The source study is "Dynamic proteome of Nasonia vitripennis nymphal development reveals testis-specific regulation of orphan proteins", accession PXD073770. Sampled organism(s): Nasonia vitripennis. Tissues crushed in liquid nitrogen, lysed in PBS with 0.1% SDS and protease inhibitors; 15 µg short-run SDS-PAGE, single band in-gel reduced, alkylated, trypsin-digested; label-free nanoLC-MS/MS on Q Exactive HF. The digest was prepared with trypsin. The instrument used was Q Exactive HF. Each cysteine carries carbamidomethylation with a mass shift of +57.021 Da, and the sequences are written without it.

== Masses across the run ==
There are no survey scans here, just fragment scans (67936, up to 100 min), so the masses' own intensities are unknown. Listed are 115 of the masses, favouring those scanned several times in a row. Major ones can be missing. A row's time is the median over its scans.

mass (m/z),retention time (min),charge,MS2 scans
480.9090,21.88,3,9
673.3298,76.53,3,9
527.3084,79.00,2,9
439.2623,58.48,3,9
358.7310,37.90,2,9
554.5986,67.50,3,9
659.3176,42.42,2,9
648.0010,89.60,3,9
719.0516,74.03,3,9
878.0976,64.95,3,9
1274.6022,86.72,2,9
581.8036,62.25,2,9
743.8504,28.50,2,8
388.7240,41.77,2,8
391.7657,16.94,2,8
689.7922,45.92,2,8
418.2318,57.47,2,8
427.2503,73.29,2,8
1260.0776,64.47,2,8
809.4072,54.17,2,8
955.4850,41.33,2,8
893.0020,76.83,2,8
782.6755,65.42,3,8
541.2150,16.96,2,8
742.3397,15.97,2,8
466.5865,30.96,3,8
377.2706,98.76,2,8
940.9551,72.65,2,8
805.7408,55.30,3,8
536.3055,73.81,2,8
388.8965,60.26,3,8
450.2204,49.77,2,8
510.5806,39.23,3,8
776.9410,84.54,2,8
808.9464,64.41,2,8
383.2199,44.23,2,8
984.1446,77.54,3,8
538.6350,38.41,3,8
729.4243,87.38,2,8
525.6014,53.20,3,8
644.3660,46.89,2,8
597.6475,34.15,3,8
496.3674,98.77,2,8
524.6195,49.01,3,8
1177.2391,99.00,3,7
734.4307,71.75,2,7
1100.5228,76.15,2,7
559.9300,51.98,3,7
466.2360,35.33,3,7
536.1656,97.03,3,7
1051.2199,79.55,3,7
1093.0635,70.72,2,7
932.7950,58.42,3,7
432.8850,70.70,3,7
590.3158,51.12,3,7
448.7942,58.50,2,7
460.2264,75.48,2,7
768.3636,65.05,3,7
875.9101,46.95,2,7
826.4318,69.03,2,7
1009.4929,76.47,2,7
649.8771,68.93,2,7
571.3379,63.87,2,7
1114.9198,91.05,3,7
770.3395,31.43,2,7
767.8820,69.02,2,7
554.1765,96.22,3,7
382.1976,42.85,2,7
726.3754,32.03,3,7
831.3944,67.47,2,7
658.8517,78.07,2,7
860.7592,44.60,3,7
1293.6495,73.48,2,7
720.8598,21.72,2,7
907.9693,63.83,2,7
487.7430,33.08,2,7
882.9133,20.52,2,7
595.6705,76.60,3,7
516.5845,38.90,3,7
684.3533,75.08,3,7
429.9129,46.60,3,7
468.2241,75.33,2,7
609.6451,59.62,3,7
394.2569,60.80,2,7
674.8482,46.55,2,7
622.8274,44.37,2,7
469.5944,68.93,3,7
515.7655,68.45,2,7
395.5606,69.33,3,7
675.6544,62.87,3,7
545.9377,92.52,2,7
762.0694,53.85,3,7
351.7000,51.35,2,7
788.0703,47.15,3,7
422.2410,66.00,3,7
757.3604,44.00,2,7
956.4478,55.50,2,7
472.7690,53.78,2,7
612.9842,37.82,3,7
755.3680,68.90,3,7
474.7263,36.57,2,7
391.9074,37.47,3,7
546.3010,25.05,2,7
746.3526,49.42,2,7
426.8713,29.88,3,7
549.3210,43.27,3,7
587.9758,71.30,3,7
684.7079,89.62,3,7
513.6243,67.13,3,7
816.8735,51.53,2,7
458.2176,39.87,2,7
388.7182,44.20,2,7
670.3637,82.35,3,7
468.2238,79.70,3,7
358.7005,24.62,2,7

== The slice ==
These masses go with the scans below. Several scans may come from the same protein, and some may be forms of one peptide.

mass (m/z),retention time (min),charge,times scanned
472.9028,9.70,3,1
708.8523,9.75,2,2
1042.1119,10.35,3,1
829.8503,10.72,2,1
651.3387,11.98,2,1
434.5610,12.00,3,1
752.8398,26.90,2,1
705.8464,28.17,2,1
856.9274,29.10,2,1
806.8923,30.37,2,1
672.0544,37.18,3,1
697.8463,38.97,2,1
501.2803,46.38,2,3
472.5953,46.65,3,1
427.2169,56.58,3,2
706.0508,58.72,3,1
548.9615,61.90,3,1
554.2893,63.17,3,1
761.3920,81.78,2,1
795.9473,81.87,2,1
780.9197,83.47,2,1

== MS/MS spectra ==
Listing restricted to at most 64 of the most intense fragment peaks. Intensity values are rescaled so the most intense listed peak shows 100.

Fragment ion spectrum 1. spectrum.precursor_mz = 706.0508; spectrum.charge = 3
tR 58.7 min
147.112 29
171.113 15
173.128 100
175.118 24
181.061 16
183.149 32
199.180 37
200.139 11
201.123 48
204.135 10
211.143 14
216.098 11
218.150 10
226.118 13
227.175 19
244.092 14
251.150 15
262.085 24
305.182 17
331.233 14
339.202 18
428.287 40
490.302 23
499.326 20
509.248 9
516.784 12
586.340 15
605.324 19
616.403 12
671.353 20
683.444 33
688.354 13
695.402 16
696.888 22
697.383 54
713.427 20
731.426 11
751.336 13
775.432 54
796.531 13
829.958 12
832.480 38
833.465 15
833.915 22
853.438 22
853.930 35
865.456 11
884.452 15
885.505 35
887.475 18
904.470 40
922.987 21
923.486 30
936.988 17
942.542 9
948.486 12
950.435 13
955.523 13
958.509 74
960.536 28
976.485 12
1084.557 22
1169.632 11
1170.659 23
Best candidate: SLAADDRLIEKEGIDTLTR
Confidence: fairly confident
Source protein: Mitochondrial proton/calcium exchanger protein (A0A7M7PVU2)
Annotation: 173.128 [a2] | 175.118 [y1] | 201.123 [b2] | 490.302 [y4] | 516.784 [y9++] | 605.324 [y5] | 671.353 [b12++] | 775.432 [y7] | 829.958 [y14++] | 887.475 [y15++] | 904.470 [y8] | 922.987 [y16++] | 923.486 [y16++ 13C] | 955.523 [b9] | 958.509 [y17++] | 1084.557 [b10]
Likely also present: GDVNTQIALAPAIK (2+), giving 147.112 [y1] | 331.233 [y3] | 428.287 [y4] | 499.326 [y5] | 683.444 [y7] | 796.531 [y8]

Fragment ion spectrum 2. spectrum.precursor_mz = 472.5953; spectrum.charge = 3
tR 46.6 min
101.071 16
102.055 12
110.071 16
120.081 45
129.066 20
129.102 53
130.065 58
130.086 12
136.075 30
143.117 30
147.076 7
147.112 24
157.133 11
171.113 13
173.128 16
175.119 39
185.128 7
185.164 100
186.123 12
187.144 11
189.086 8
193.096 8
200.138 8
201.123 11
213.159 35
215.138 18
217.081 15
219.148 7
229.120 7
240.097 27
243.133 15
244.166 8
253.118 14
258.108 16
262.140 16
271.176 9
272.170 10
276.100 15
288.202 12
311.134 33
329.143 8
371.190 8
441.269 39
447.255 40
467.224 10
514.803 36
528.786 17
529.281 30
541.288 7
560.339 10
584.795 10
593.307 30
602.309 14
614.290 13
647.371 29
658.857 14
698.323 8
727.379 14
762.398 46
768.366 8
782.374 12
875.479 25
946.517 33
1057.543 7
Best candidate: VLEQALDSIGKDK
Confidence: confident
Source protein: Mitochondrial proton/calcium exchanger protein (A0A7M7PVU2)
Annotation: 101.071 [imm. Q] | 102.055 [imm. E] | 129.102 [y1-H2O] | 130.086 [y1-NH3] | 147.112 [y1] | 185.164 [a2] | 213.159 [b2] | 262.140 [y2] | 311.134 [internal EQA-H2O] | 329.143 [internal EQA] | 371.190 [internal LEQ] | 447.255 [y4] | 528.786 [y10-H2O++] | 529.281 [y10-NH3++] | 560.339 [y5] | 593.307 [y11-H2O++] | 602.309 [y11++] | 647.371 [y6] | 658.857 [y12++] | 762.398 [y7] | 875.479 [y8] | 946.517 [y9] | 1057.543 [y10-NH3]

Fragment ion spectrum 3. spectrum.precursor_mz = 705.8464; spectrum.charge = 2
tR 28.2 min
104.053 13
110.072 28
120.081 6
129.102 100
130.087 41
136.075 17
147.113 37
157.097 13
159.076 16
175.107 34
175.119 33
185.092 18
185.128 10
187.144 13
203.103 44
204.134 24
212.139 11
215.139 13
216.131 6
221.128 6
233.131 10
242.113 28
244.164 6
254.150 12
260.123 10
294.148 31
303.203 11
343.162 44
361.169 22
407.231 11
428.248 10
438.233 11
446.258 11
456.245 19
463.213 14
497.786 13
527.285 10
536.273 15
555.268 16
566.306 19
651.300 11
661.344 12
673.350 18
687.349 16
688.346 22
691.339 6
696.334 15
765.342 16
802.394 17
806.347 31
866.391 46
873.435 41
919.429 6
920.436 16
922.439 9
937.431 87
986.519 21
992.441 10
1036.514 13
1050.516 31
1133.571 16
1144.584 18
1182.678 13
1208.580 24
Best candidate: TTGTIATNDEIM(+15.99)K
Confidence: fairly confident
Source protein: Mitochondrial proton/calcium exchanger protein (A0A7M7PVU2)
Annotation: 104.053 [imm. M] | 129.102 [y1-H2O] | 130.087 [y1-NH3] | 147.113 [y1] | 159.076 [internal TG] | 175.107 [a2] | 185.092 [b2-H2O] | 185.128 [internal IA] | 187.144 [internal TI-CO] | 203.103 [b2] | 215.139 [internal TI] | 242.113 [b3-H2O] | 260.123 [b3] | 294.148 [y2] | 343.162 [b4-H2O] | 361.169 [b4] | 407.231 [y3] | 456.245 [b5-H2O] | 527.285 [b6-H2O] | 536.273 [y4] | 651.300 [y5] | 765.342 [y6] | 802.394 [y7-CH4SO] | 866.391 [y7] | 873.435 [y8-CH4SO] | 919.429 [y8-H2O] | 937.431 [y8] | 986.519 [y9-CH4SO] | 1050.516 [y9] | 1144.584 [y11-CH4SO] | 1208.580 [y11]

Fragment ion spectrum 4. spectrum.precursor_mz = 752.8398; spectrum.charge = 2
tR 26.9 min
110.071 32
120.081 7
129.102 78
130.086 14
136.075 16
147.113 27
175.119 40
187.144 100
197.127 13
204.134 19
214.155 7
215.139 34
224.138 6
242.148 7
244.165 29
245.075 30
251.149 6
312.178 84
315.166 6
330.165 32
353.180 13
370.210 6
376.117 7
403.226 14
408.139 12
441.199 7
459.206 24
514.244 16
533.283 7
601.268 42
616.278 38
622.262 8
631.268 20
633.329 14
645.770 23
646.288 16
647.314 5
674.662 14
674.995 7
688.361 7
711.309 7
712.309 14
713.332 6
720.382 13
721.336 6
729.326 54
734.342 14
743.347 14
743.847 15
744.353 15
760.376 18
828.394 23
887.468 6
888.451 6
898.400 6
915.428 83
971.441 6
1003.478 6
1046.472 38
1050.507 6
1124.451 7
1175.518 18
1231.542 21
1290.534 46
Best candidate: TLDEMSVQSSDHR
Confidence: confident
Source protein: Mitochondrial proton/calcium exchanger protein (A0A7M7PVU2)
Annotation: 110.071 [imm. H] | 175.119 [y1] | 187.144 [a2] | 197.127 [b2-H2O] | 215.139 [b2] | 245.075 [internal DE] | 312.178 [y2] | 315.166 [internal SVQ] | 330.165 [b3] | 376.117 [internal DEM] | 441.199 [b4-H2O] | 459.206 [b4] | 601.268 [y5] | 645.770 [y11++] | 711.309 [y6-H2O] | 729.326 [y6] | 828.394 [y7] | 898.400 [y8-NH3] | 915.428 [y8] | 1046.472 [y9] | 1175.518 [y10] | 1290.534 [y11]

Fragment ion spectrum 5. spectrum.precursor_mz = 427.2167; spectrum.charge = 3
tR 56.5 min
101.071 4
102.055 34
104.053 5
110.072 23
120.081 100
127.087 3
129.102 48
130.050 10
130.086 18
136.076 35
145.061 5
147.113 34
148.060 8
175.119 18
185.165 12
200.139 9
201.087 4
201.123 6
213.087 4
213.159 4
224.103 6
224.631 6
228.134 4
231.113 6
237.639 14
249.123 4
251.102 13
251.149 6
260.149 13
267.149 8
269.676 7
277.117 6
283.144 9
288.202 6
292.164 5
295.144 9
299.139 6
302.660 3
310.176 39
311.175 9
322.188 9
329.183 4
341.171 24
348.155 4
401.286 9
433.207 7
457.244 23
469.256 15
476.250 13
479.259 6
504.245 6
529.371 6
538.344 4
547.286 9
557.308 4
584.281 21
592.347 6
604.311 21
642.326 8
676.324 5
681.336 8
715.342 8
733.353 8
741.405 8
Best candidate: AKEFAEFFYK
Confidence: confident
Source protein: Mitochondrial proton/calcium exchanger protein (A0A7M7PVU2)
Annotation: 102.055 [imm. E] | 120.081 [imm. F] | 129.102 [y1-H2O] | 130.086 [y1-NH3] | 136.076 [imm. Y] | 147.113 [y1] | 200.139 [b2] | 201.087 [internal AE] | 249.123 [internal EF-CO] | 267.149 [internal FF-CO] | 277.117 [internal EF] | 292.164 [y2-H2O] | 295.144 [internal FF] | 302.660 [y4++] | 310.176 [y2] | 311.175 [b3-H2O] | 329.183 [b3] | 348.155 [internal EFA] | 457.244 [y3] | 476.250 [b4] | 547.286 [b5] | 604.311 [y4] | 676.324 [b6] | 715.342 [y5-H2O] | 733.353 [y5]

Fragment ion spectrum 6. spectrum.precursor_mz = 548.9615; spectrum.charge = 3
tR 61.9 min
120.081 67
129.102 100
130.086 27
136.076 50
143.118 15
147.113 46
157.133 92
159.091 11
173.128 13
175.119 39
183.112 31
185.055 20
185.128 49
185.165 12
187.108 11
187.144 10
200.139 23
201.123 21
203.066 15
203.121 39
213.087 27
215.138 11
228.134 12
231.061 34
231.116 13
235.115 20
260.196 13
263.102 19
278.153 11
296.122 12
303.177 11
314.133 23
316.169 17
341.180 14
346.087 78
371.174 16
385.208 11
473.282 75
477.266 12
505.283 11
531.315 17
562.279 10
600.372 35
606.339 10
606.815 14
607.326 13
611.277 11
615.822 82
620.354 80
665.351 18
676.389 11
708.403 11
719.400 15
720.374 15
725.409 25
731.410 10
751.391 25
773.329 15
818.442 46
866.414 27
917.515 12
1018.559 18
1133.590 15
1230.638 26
Best candidate: ALMVPDTVSMPDKLK
Confidence: confident
Source protein: Mitochondrial proton/calcium exchanger protein (A0A7M7PVU2)
Annotation: 129.102 [y1-H2O] | 130.086 [y1-NH3] | 147.113 [y1] | 157.133 [a2] | 185.128 [b2] | 260.196 [y2] | 296.122 [internal PDT-H2O] | 314.133 [internal PDT] | 316.169 [b3] | 341.180 [internal PDK] | 600.372 [y5] | 606.815 [y11-H2O++] | 615.822 [y11++] | 665.351 [y12++] | 731.410 [y6] | 818.442 [y7] | 917.515 [y8] | 1018.559 [y9] | 1133.590 [y10] | 1230.638 [y11]
Likely also present: DDDMFGLQR (2+), giving 175.119 [y1] | 231.061 [b2] | 303.177 [y2] | 346.087 [b3] | 473.282 [y4] | 620.354 [y5] | 751.391 [y6] | 866.414 [y7]

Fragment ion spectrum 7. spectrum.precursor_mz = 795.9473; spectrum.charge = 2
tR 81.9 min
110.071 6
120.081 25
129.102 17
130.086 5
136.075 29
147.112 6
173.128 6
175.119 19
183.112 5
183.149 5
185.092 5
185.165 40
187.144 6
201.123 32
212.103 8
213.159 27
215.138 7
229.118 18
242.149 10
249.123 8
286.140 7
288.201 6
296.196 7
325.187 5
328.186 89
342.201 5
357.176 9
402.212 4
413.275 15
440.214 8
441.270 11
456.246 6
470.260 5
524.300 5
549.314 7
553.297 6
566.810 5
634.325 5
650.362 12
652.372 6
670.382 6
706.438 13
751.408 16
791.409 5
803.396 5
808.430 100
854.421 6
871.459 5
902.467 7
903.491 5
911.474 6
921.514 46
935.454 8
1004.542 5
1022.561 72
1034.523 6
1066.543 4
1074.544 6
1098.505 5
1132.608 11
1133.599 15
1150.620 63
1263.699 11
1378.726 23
Best candidate: VLDIQTLGTTNFLR
Confidence: confident
Source protein: Mitochondrial proton/calcium exchanger protein (A0A7M7PVU2)
Annotation: 120.081 [imm. F] | 175.119 [y1] | 185.165 [a2] | 187.144 [internal TL-CO] | 201.123 [internal LD-CO] | 213.159 [b2] | 215.138 [internal TL] | 229.118 [internal LD] | 242.149 [internal IQ] | 288.201 [y2] | 328.186 [b3] | 342.201 [internal LDI] | 357.176 [internal DIQ] | 413.275 [a4] | 441.270 [b4] | 470.260 [internal LDIQ] | 549.314 [y4] | 566.810 [y10-H2O++] | 650.362 [y5] | 652.372 [b6-H2O] | 670.382 [b6] | 751.408 [y6] | 791.409 [y7-NH3] | 808.430 [y7] | 921.514 [y8] | 1004.542 [y9-H2O] | 1022.561 [y9] | 1132.608 [y10-H2O] | 1133.599 [y10-NH3] | 1150.620 [y10] | 1263.699 [y11] | 1378.726 [y12]

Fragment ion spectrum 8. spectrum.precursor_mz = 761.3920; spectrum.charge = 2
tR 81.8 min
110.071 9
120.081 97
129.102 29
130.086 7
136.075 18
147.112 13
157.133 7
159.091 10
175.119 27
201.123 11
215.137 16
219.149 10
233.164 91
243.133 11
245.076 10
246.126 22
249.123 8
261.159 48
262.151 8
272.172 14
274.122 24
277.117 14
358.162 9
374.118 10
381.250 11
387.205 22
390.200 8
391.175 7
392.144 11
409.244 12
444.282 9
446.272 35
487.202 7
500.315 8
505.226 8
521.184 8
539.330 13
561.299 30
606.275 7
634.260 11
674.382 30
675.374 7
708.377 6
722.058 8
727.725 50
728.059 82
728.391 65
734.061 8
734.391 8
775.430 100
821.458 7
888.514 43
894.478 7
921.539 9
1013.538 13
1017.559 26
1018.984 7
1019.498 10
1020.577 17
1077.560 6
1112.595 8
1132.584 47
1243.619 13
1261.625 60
Best candidate: LFEDEITLDALSR
Confidence: confident
Source protein: Mitochondrial proton/calcium exchanger protein (A0A7M7PVU2)
Annotation: 120.081 [imm. F] | 175.119 [y1] | 201.123 [internal LS] | 215.137 [internal IT] | 233.164 [a2] | 243.133 [internal EI] | 245.076 [internal ED] | 249.123 [internal FE-CO] | 261.159 [b2] | 262.151 [y2] | 277.117 [internal FE] | 358.162 [internal DEI] | 374.118 [internal EDE] | 390.200 [b3] | 392.144 [internal FED] | 446.272 [y4] | 487.202 [internal EDEI] | 505.226 [b4] | 521.184 [internal FEDE] | 561.299 [y5] | 674.382 [y6] | 775.430 [y7] | 888.514 [y8] | 1017.559 [y9] | 1132.584 [y10] | 1243.619 [y11-H2O] | 1261.625 [y11]

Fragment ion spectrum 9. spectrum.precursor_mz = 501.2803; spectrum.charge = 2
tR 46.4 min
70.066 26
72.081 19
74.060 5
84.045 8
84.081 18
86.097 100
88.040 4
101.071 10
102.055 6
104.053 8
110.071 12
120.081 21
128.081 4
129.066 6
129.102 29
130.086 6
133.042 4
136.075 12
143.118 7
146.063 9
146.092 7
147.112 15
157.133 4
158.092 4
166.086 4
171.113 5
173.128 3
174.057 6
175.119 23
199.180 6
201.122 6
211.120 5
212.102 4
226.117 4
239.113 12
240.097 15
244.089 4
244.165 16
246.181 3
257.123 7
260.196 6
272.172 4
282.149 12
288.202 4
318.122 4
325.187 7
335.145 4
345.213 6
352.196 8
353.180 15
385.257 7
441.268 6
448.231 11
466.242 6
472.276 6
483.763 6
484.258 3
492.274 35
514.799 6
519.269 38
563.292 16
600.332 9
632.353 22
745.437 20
Best candidate: QQLIALCR
Confidence: confident
Source protein: Mitochondrial proton/calcium exchanger protein (A0A7M7PVU2)
Annotation: 84.045 [imm. Q-NH3] | 86.097 [imm. L/I] | 101.071 [a1] | 133.042 [imm. C(cam)] | 158.092 [y1-NH3] | 175.119 [y1] | 239.113 [b2-H2O] | 240.097 [b2-NH3] | 257.123 [b2] | 318.122 [y2-NH3] | 335.145 [y2] | 352.196 [b3-H2O] | 353.180 [b3-NH3] | 448.231 [y3] | 492.274 [precursor-H2O++] | 519.269 [y4] | 632.353 [y5] | 745.437 [y6]

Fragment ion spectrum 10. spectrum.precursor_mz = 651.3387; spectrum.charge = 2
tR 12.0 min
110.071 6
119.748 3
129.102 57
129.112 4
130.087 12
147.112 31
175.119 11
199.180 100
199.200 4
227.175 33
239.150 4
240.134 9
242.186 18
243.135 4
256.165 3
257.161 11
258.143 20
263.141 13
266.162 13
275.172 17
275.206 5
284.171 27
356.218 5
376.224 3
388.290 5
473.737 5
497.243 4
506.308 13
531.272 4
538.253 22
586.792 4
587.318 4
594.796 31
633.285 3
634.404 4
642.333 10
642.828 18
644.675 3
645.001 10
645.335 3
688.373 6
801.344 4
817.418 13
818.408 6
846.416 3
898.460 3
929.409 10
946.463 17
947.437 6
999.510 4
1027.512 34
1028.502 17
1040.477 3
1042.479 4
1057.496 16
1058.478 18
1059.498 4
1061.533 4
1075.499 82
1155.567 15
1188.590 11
Best candidate: IIEEERQEQK
Confidence: confident
Source protein: Mitochondrial proton/calcium exchanger protein (A0A7M7PVU2)
Annotation: 129.102 [y1-H2O] | 129.112 [imm. R] | 130.087 [y1-NH3] | 147.112 [y1] | 199.180 [a2] | 227.175 [b2] | 243.135 [internal IE] | 257.161 [y2-H2O] | 258.143 [y2-NH3] | 275.172 [y2] | 356.218 [b3] | 473.737 [y7++] | 538.253 [y8++] | 594.796 [y9++] | 642.333 [precursor-H2O++] | 642.828 [precursor-NH3++] | 688.373 [y5] | 817.418 [y6] | 898.460 [b7] | 946.463 [y7] | 999.510 [a8] | 1027.512 [b8] | 1057.496 [y8-H2O] | 1058.478 [y8-NH3] | 1075.499 [y8] | 1155.567 [b9] | 1188.590 [y9]

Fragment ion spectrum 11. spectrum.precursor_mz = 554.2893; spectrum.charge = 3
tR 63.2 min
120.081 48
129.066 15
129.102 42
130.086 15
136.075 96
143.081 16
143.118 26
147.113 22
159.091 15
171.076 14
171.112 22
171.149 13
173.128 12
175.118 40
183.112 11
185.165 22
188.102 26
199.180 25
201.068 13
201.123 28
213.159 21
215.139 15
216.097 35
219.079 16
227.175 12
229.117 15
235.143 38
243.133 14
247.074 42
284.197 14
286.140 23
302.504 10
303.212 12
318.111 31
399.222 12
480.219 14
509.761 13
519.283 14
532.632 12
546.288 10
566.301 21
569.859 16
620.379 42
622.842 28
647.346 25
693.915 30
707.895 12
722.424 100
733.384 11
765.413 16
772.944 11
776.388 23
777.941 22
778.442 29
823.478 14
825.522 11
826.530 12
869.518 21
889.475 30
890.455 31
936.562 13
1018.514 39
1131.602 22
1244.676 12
Best candidate: MDAVLIELEQSEKR
Confidence: confident
Source protein: Mitochondrial proton/calcium exchanger protein (A0A7M7PVU2)
Annotation: 175.118 [y1] | 219.079 [a2] | 247.074 [b2] | 284.197 [internal AVL] | 286.140 [internal DAV] | 303.212 [y2] | 318.111 [b3] | 399.222 [internal DAVL] | 509.761 [y8++] | 519.283 [y4] | 566.301 [y9++] | 622.842 [y10++] | 647.346 [y5] | 707.895 [y12++] | 765.413 [y13++] | 776.388 [y6] | 889.475 [y7] | 1018.514 [y8] | 1131.602 [y9] | 1244.676 [y10]

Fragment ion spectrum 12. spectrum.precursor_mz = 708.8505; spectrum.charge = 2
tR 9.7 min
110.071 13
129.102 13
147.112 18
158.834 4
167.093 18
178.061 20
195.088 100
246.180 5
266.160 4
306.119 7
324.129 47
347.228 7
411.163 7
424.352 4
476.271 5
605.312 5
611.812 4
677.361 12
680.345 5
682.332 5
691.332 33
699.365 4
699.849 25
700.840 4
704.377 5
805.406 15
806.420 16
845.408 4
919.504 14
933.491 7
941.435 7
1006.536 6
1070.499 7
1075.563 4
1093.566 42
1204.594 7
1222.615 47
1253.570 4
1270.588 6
Best candidate: GHESSSKVEETVK
Confidence: confident
Source protein: Mitochondrial proton/calcium exchanger protein (A0A7M7PVU2)
Annotation: 110.071 [imm. H] | 129.102 [y1-H2O] | 147.112 [y1] | 167.093 [a2] | 195.088 [b2] | 246.180 [y2] | 306.119 [b3-H2O] | 324.129 [b3] | 347.228 [y3] | 411.163 [b4] | 476.271 [y4] | 605.312 [y5] | 611.812 [y11++] | 680.345 [y12++] | 699.849 [precursor-H2O++] | 704.377 [y6] | 919.504 [y8] | 941.435 [b9] | 1006.536 [y9] | 1075.563 [y10-H2O] | 1093.566 [y10] | 1204.594 [y11-H2O] | 1222.615 [y11] | 1253.570 [b12-NH3] | 1270.588 [b12]

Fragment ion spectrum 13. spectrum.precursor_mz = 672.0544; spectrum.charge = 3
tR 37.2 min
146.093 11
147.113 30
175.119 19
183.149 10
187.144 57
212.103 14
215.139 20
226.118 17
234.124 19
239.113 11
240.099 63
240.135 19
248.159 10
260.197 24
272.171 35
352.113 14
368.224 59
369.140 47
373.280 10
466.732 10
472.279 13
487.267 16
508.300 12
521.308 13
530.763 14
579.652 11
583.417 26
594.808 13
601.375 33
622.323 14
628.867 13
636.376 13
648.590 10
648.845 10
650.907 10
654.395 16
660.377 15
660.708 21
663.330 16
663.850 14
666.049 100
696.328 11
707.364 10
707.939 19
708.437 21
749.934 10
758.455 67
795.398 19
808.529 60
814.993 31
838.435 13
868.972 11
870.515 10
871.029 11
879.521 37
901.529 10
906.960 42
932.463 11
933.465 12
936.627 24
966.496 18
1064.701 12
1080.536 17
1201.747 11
Best candidate: QQELTNVHQKPQPLLLK
Confidence: confident
Source protein: Mitochondrial proton/calcium exchanger protein (A0A7M7PVU2)
Annotation: 147.113 [y1] | 187.144 [y3++] | 215.139 [internal LT] | 226.118 [internal PQ] | 239.113 [b2-H2O] | 240.099 [b2-NH3] | 260.197 [y2] | 369.140 [b3-NH3] | 373.280 [y3] | 466.732 [b8-H2O++] | 530.763 [b9-H2O++] | 583.417 [y5] | 594.808 [b10-H2O++] | 601.375 [y10++] | 650.907 [y11++] | 666.049 [precursor-H2O+++] | 696.328 [b6-H2O] | 707.364 [b12-H2O++] | 707.939 [y12++] | 708.437 [y12++ 13C] | 749.934 [y13-NH3++] | 758.455 [y13++] | 795.398 [b7-H2O] | 808.529 [y7] | 814.993 [y14++] | 868.972 [b15-H2O++] | 870.515 [y15-H2O++] | 879.521 [y15++] | 932.463 [b8-H2O] | 933.465 [b8-H2O 13C] | 936.627 [y8] | 1201.747 [y10]

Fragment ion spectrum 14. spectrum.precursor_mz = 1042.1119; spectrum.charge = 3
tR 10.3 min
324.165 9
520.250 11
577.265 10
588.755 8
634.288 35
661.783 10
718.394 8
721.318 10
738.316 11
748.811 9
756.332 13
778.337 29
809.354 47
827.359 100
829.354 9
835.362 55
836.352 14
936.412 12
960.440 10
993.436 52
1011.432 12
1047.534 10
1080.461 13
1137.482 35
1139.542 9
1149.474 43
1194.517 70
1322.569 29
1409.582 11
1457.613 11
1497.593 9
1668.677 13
Best candidate: SHVGNSSSAPSGSSNTGGGSSGAGGSGTGGSGGGGSGSR
Confidence: confident
Source protein: E3 ubiquitin-protein ligase UBR5 (A0A7M7HGS1)
Annotation: 324.165 [b3] | 520.250 [y6] | 577.265 [y7] | 588.755 [y16-H2O++] | 634.288 [y8] | 661.783 [y18++] | 721.318 [y9] | 738.316 [b8-H2O] | 748.811 [y20++] | 756.332 [b8] | 778.337 [y10] | 809.354 [b9-H2O] | 827.359 [b9] | 835.362 [y11] | 936.412 [y12] | 993.436 [y13] | 1011.432 [b11] | 1080.461 [y14] | 1137.482 [y15] | 1149.474 [y30++] | 1194.517 [y16] | 1322.569 [y18] | 1409.582 [y19] | 1457.613 [b16] | 1497.593 [b17-NH3]

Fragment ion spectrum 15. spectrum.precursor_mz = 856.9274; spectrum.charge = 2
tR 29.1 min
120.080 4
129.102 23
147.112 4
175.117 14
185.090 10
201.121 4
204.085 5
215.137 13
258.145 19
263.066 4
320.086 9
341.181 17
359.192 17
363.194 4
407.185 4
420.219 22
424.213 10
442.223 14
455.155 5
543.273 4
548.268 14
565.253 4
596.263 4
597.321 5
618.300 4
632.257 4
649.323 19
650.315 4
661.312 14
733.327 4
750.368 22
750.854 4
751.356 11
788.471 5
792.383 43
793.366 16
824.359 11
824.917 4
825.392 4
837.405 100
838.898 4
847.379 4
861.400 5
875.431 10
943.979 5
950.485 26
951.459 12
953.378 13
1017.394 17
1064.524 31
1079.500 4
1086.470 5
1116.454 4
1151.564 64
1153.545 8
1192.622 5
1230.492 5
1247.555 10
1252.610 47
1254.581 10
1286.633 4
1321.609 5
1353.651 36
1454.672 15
Best candidate: SGITTTSNISTTQGSTR via the M+1 peak
Confidence: confident
Source protein: E3 ubiquitin-protein ligase UBR5 (A0A7M7HGS1)
Annotation: 175.117 [y1] | 201.121 [internal IS] | 215.137 [internal IT] | 258.145 [b3] | 341.181 [b4-H2O] | 359.192 [b4] | 363.194 [y3] | 420.219 [y4] | 442.223 [b5-H2O] | 543.273 [b6-H2O] | 548.268 [y5] | 618.300 [y12-NH3++] | 649.323 [y6] | 750.368 [y7] | 837.405 [y8] | 875.431 [b9] | 950.485 [y9] | 1064.524 [y10] | 1151.564 [y11] | 1252.610 [y12] | 1353.651 [y13] | 1454.672 [y14]

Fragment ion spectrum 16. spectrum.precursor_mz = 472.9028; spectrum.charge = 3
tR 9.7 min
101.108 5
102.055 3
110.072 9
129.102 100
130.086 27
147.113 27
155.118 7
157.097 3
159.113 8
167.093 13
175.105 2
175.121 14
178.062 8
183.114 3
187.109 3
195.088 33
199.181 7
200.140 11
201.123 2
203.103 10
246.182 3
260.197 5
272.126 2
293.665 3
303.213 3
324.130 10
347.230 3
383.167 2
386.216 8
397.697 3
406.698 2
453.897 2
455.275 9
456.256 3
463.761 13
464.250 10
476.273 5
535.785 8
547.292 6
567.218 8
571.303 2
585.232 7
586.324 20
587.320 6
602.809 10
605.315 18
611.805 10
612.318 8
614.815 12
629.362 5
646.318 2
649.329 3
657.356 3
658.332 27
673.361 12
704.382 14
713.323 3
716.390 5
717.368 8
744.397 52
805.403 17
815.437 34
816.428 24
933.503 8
Same neutral mass as scan 12, in a different charge state and at about the same time. Recurring here: that scan's b3, y1, y2, y3, y4, y5, y6 and y11++.
Best candidate: GHESSSKVEETVK
Confidence: confident
Source protein: Mitochondrial proton/calcium exchanger protein (A0A7M7PVU2)
Annotation: 101.108 [imm. K] | 102.055 [imm. E] | 110.072 [imm. H] | 129.102 [y1-H2O] | 130.086 [y1-NH3] | 147.113 [y1] | 167.093 [a2] | 195.088 [b2] | 246.182 [y2] | 324.130 [b3] | 347.230 [y3] | 397.697 [b8-H2O++] | 406.698 [b8++] | 453.897 [y12+++] | 476.273 [y4] | 547.292 [y10++] | 567.218 [b6-H2O] | 585.232 [b6] | 602.809 [y11-H2O++] | 605.315 [y5] | 611.805 [y11++] | 704.382 [y6] | 713.323 [b7]

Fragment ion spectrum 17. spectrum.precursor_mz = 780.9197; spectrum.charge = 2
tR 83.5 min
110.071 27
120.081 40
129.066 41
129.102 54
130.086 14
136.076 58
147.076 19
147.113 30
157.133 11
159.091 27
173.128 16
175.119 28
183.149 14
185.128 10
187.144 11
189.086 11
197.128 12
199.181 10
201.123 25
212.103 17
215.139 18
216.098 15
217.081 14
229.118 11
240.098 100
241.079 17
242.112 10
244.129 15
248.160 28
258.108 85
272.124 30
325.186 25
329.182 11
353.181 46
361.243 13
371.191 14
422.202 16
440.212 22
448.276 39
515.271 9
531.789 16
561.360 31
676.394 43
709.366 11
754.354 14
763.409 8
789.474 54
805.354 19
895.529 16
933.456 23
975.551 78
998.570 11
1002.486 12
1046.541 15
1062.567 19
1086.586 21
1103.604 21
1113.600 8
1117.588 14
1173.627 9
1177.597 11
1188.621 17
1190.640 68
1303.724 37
Best candidate: EQLSQWLDLSLTK
Confidence: confident
Source protein: Mitochondrial proton/calcium exchanger protein (A0A7M7PVU2)
Annotation: 129.102 [y1-H2O] | 130.086 [y1-NH3] | 147.113 [y1] | 159.091 [imm. W] | 173.128 [internal LS-CO] | 187.144 [internal LT-CO] | 197.128 [internal LT-H2O] | 201.123 [internal LS] | 215.139 [internal LT] | 216.098 [internal SQ] | 229.118 [internal LD] | 240.098 [b2-H2O] | 241.079 [b2-NH3] | 248.160 [y2] | 258.108 [b2] | 329.182 [internal QLS] | 353.181 [b3-H2O] | 361.243 [y3] | 371.191 [b3] | 440.212 [b4-H2O] | 448.276 [y4] | 561.360 [y5] | 754.354 [b6-H2O] | 789.474 [y7] | 975.551 [y8] | 1086.586 [y9-NH3] | 1103.604 [y9] | 1190.640 [y10] | 1303.724 [y11]

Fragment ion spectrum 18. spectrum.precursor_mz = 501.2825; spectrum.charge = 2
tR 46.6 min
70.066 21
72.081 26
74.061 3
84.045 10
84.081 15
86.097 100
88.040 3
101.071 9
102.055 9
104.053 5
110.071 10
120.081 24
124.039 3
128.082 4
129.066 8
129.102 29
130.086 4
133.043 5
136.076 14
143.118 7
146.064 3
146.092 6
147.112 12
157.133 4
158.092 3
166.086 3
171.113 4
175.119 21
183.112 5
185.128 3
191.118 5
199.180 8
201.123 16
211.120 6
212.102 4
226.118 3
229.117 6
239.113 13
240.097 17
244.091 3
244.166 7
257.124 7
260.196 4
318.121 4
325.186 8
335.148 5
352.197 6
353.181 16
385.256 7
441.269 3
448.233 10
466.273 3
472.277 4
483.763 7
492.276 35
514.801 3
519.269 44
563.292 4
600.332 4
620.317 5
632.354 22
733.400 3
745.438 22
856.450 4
Same precursor as scan 9 and at about the same time. Recurring here: that scan's b2, y1, y2, y3, y4, y5 and y6.
Best candidate: QQLIALCR
Confidence: confident
Source protein: Mitochondrial proton/calcium exchanger protein (A0A7M7PVU2)
Annotation: 84.045 [imm. Q-NH3] | 86.097 [imm. L/I] | 101.071 [a1] | 133.043 [imm. C(cam)] | 157.133 [internal IA-CO] | 158.092 [y1-NH3] | 175.119 [y1] | 185.128 [internal IA] | 239.113 [b2-H2O] | 240.097 [b2-NH3] | 257.124 [b2] | 318.121 [y2-NH3] | 335.148 [y2] | 352.197 [b3-H2O] | 353.181 [b3-NH3] | 448.233 [y3] | 492.276 [precursor-H2O++] | 519.269 [y4] | 632.354 [y5] | 745.438 [y6]

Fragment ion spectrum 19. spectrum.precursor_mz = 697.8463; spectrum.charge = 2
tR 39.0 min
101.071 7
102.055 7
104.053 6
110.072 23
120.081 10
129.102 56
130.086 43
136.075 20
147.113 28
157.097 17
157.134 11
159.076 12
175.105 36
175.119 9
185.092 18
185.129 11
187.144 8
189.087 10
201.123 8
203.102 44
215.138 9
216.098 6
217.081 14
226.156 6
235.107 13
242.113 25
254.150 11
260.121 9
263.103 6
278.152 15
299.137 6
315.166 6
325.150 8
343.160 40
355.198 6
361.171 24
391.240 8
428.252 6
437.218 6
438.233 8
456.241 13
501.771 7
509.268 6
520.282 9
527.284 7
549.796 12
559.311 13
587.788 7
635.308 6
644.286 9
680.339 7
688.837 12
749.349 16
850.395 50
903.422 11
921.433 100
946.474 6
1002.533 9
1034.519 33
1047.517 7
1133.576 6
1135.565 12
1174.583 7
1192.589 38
Relative to scan 3, this peptide measures about 16.00 Da lighter. Shared peaks include scan 3's b2, b3, b4 and y1. Moved by the same mass: scan 3's y2 to 278.152, y3 to 391.240, y4 to 520.282, y5 to 635.308, y6 to 749.349.
Best candidate: TTGTIATNDEIMK
Confidence: confident
Source protein: Mitochondrial proton/calcium exchanger protein (A0A7M7PVU2)
Annotation: 102.055 [imm. E] | 104.053 [imm. M] | 129.102 [y1-H2O] | 130.086 [y1-NH3] | 147.113 [y1] | 157.134 [internal IA-CO] | 159.076 [internal TG] | 175.105 [a2] | 185.092 [b2-H2O] | 185.129 [internal IA] | 187.144 [internal TI-CO] | 203.102 [b2] | 215.138 [internal TI] | 216.098 [internal TN] | 242.113 [b3-H2O] | 260.121 [b3] | 278.152 [y2] | 343.160 [b4-H2O] | 361.171 [b4] | 391.240 [y3] | 456.241 [b5-H2O] | 520.282 [y4] | 527.284 [b6-H2O] | 587.788 [y11-H2O++] | 635.308 [y5] | 688.837 [precursor-H2O++] | 749.349 [y6] | 850.395 [y7] | 903.422 [y8-H2O] | 921.433 [y8] | 1034.519 [y9] | 1135.565 [y10] | 1174.583 [y11-H2O] | 1192.589 [y11]

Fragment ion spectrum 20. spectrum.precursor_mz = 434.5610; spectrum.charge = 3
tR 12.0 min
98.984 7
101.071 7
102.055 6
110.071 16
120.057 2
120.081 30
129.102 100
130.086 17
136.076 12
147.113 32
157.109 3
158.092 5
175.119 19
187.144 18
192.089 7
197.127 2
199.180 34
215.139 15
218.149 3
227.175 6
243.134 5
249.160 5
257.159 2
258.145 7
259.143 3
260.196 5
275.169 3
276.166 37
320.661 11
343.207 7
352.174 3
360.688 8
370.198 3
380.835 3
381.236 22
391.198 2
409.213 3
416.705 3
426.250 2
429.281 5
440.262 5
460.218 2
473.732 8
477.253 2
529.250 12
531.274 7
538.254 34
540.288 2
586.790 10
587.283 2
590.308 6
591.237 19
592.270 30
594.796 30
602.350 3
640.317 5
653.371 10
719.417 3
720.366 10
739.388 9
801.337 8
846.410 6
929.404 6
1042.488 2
The same neutral mass as scan 10, at another charge and at about the same time. Recurring here: that scan's b2, y1, y2, y7++, y8++ and y9++.
Best candidate: IIEEERQEQK
Confidence: confident
Source protein: Mitochondrial proton/calcium exchanger protein (A0A7M7PVU2)
Annotation: 101.071 [imm. Q] | 102.055 [imm. E] | 129.102 [y1-H2O] | 130.086 [y1-NH3] | 147.113 [y1] | 199.180 [a2] | 227.175 [b2] | 257.159 [y2-H2O] | 258.145 [y2-NH3] | 275.169 [y2] | 409.213 [y6++] | 473.732 [y7++] | 529.250 [y8-H2O++] | 538.254 [y8++] | 594.796 [y9++]

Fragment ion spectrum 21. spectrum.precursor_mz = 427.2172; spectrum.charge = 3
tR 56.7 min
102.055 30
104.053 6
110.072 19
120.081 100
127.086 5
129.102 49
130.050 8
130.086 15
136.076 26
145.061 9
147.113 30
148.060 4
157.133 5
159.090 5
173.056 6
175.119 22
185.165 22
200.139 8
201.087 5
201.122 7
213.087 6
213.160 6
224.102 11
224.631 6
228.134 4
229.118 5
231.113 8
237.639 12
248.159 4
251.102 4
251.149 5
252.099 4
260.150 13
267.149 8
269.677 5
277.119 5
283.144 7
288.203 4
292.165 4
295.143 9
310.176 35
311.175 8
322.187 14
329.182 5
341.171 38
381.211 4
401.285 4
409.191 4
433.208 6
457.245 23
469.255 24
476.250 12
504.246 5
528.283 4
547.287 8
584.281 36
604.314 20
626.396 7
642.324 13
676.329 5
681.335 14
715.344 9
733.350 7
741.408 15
The same precursor as scan 5 and at about the same time. Shared peaks include scan 5's b4, b5, b6, y1, y2, y3, y4 and y5.
Best candidate: AKEFAEFFYK
Confidence: confident
Source protein: Mitochondrial proton/calcium exchanger protein (A0A7M7PVU2)
Annotation: 102.055 [imm. E] | 120.081 [imm. F] | 129.102 [y1-H2O] | 130.086 [y1-NH3] | 136.076 [imm. Y] | 147.113 [y1] | 200.139 [b2] | 292.165 [y2-H2O] | 310.176 [y2] | 311.175 [b3-H2O] | 329.182 [b3] | 457.245 [y3] | 476.250 [b4] | 547.287 [b5] | 604.314 [y4] | 676.329 [b6] | 715.344 [y5-H2O] | 733.350 [y5]

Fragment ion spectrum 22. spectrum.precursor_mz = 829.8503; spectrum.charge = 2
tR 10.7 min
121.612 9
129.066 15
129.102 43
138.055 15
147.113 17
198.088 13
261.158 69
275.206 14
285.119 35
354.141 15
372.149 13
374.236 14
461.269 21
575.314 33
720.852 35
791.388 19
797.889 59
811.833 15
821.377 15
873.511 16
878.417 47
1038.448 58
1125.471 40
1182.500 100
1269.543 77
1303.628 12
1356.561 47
Best candidate: AGSSSSGSCSSENSINK
Confidence: confident
Source protein: E3 ubiquitin-protein ligase UBR5 (A0A7M7HGS1)
Annotation: 129.066 [b2] | 129.102 [y1-H2O] | 147.113 [y1] | 198.088 [b3-H2O] | 261.158 [y2] | 285.119 [b4-H2O] | 372.149 [b5-H2O] | 374.236 [y3] | 461.269 [y4] | 575.314 [y5] | 791.388 [y7] | 878.417 [y8] | 1038.448 [y9] | 1125.471 [y10] | 1182.500 [y11] | 1269.543 [y12] | 1356.561 [y13]

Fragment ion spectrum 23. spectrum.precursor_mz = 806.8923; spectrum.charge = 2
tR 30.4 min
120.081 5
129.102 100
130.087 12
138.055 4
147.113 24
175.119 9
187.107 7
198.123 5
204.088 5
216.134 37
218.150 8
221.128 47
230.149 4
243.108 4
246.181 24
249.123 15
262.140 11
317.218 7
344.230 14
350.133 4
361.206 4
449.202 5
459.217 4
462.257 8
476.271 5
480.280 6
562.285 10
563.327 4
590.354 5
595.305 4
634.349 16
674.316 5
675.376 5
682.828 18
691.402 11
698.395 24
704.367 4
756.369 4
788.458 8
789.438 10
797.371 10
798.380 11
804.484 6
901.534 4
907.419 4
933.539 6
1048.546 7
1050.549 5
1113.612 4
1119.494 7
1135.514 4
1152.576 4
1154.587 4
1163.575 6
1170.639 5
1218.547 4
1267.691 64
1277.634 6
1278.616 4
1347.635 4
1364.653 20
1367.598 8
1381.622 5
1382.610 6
Best candidate: TFSNDDEITKTDVK
Confidence: confident
Source protein: Mitochondrial proton/calcium exchanger protein (A0A7M7PVU2)
Annotation: 120.081 [imm. F] | 129.102 [y1-H2O] | 130.087 [y1-NH3] | 147.113 [y1] | 221.128 [a2] | 246.181 [y2] | 249.123 [b2] | 361.206 [y3] | 462.257 [y4] | 590.354 [y5] | 674.316 [y12-NH3++] | 682.828 [y12++] | 691.402 [y6] | 756.369 [y13++] | 798.380 [precursor-NH3++] | 804.484 [y7] | 933.539 [y8] | 1048.546 [y9] | 1163.575 [y10] | 1277.634 [y11] | 1347.635 [y12-NH3] | 1364.653 [y12] | 1367.598 [b12]
Likely also present: SKKPGPDIITQEVAK (2+), giving 216.134 [b2] | 218.150 [y2] | 317.218 [y3] | 344.230 [b3] | 901.534 [y8] | 1113.612 [y10] | 1170.639 [y11] | 1267.691 [y12]

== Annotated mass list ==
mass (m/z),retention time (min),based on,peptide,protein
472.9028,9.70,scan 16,GHESSSKVEETVK,Mitochondrial proton/calcium exchanger protein (A0A7M7PVU2)
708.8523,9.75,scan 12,GHESSSKVEETVK,Mitochondrial proton/calcium exchanger protein (A0A7M7PVU2)
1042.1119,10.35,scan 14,SHVGNSSSAPSGSSNTGGGSSGAGGSGTGGSGGGGSGSR,E3 ubiquitin-protein ligase UBR5 (A0A7M7HGS1)
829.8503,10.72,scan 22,AGSSSSGSCSSENSINK,E3 ubiquitin-protein ligase UBR5 (A0A7M7HGS1)
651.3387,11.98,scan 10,IIEEERQEQK,Mitochondrial proton/calcium exchanger protein (A0A7M7PVU2)
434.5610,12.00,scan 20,IIEEERQEQK,Mitochondrial proton/calcium exchanger protein (A0A7M7PVU2)
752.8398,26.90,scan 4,TLDEMSVQSSDHR,Mitochondrial proton/calcium exchanger protein (A0A7M7PVU2)
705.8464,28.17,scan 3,TTGTIATNDEIM(+15.99)K,Mitochondrial proton/calcium exchanger protein (A0A7M7PVU2)
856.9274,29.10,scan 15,SGITTTSNISTTQGSTR via the M+1 peak,E3 ubiquitin-protein ligase UBR5 (A0A7M7HGS1)
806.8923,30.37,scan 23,TFSNDDEITKTDVK,Mitochondrial proton/calcium exchanger protein (A0A7M7PVU2)
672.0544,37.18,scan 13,QQELTNVHQKPQPLLLK,Mitochondrial proton/calcium exchanger protein (A0A7M7PVU2)
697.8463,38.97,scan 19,TTGTIATNDEIMK,Mitochondrial proton/calcium exchanger protein (A0A7M7PVU2)
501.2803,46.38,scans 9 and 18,QQLIALCR,Mitochondrial proton/calcium exchanger protein (A0A7M7PVU2)
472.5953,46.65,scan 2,VLEQALDSIGKDK,Mitochondrial proton/calcium exchanger protein (A0A7M7PVU2)
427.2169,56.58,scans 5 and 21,AKEFAEFFYK,Mitochondrial proton/calcium exchanger protein (A0A7M7PVU2)
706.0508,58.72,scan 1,SLAADDRLIEKEGIDTLTR,Mitochondrial proton/calcium exchanger protein (A0A7M7PVU2)
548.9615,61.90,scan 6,ALMVPDTVSMPDKLK,Mitochondrial proton/calcium exchanger protein (A0A7M7PVU2)
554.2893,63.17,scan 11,MDAVLIELEQSEKR,Mitochondrial proton/calcium exchanger protein (A0A7M7PVU2)
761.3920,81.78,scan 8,LFEDEITLDALSR,Mitochondrial proton/calcium exchanger protein (A0A7M7PVU2)
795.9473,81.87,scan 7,VLDIQTLGTTNFLR,Mitochondrial proton/calcium exchanger protein (A0A7M7PVU2)
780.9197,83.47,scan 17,EQLSQWLDLSLTK,Mitochondrial proton/calcium exchanger protein (A0A7M7PVU2)

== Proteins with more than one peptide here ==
- Scans 1, 2, 3, 4, 5, 6, 7, 8, 9, 10, 11, 12, 13, 16, 17, 18, 19, 20, 21 and 23: 15 peptides of Mitochondrial proton/calcium exchanger protein (A0A7M7PVU2). These scans cover residues 74-86, 233-245, 249-258, 261-273, 277-311, 320-338, 362-374, 386-400, 440-449, 453-496 and 559-572 of its 768 residues.
- Scans 14, 15 and 22: 3 peptides of E3 ubiquitin-protein ligase UBR5 (A0A7M7HGS1). These scans cover residues 92-130, 1850-1866 and 2214-2230 of its 2938 residues.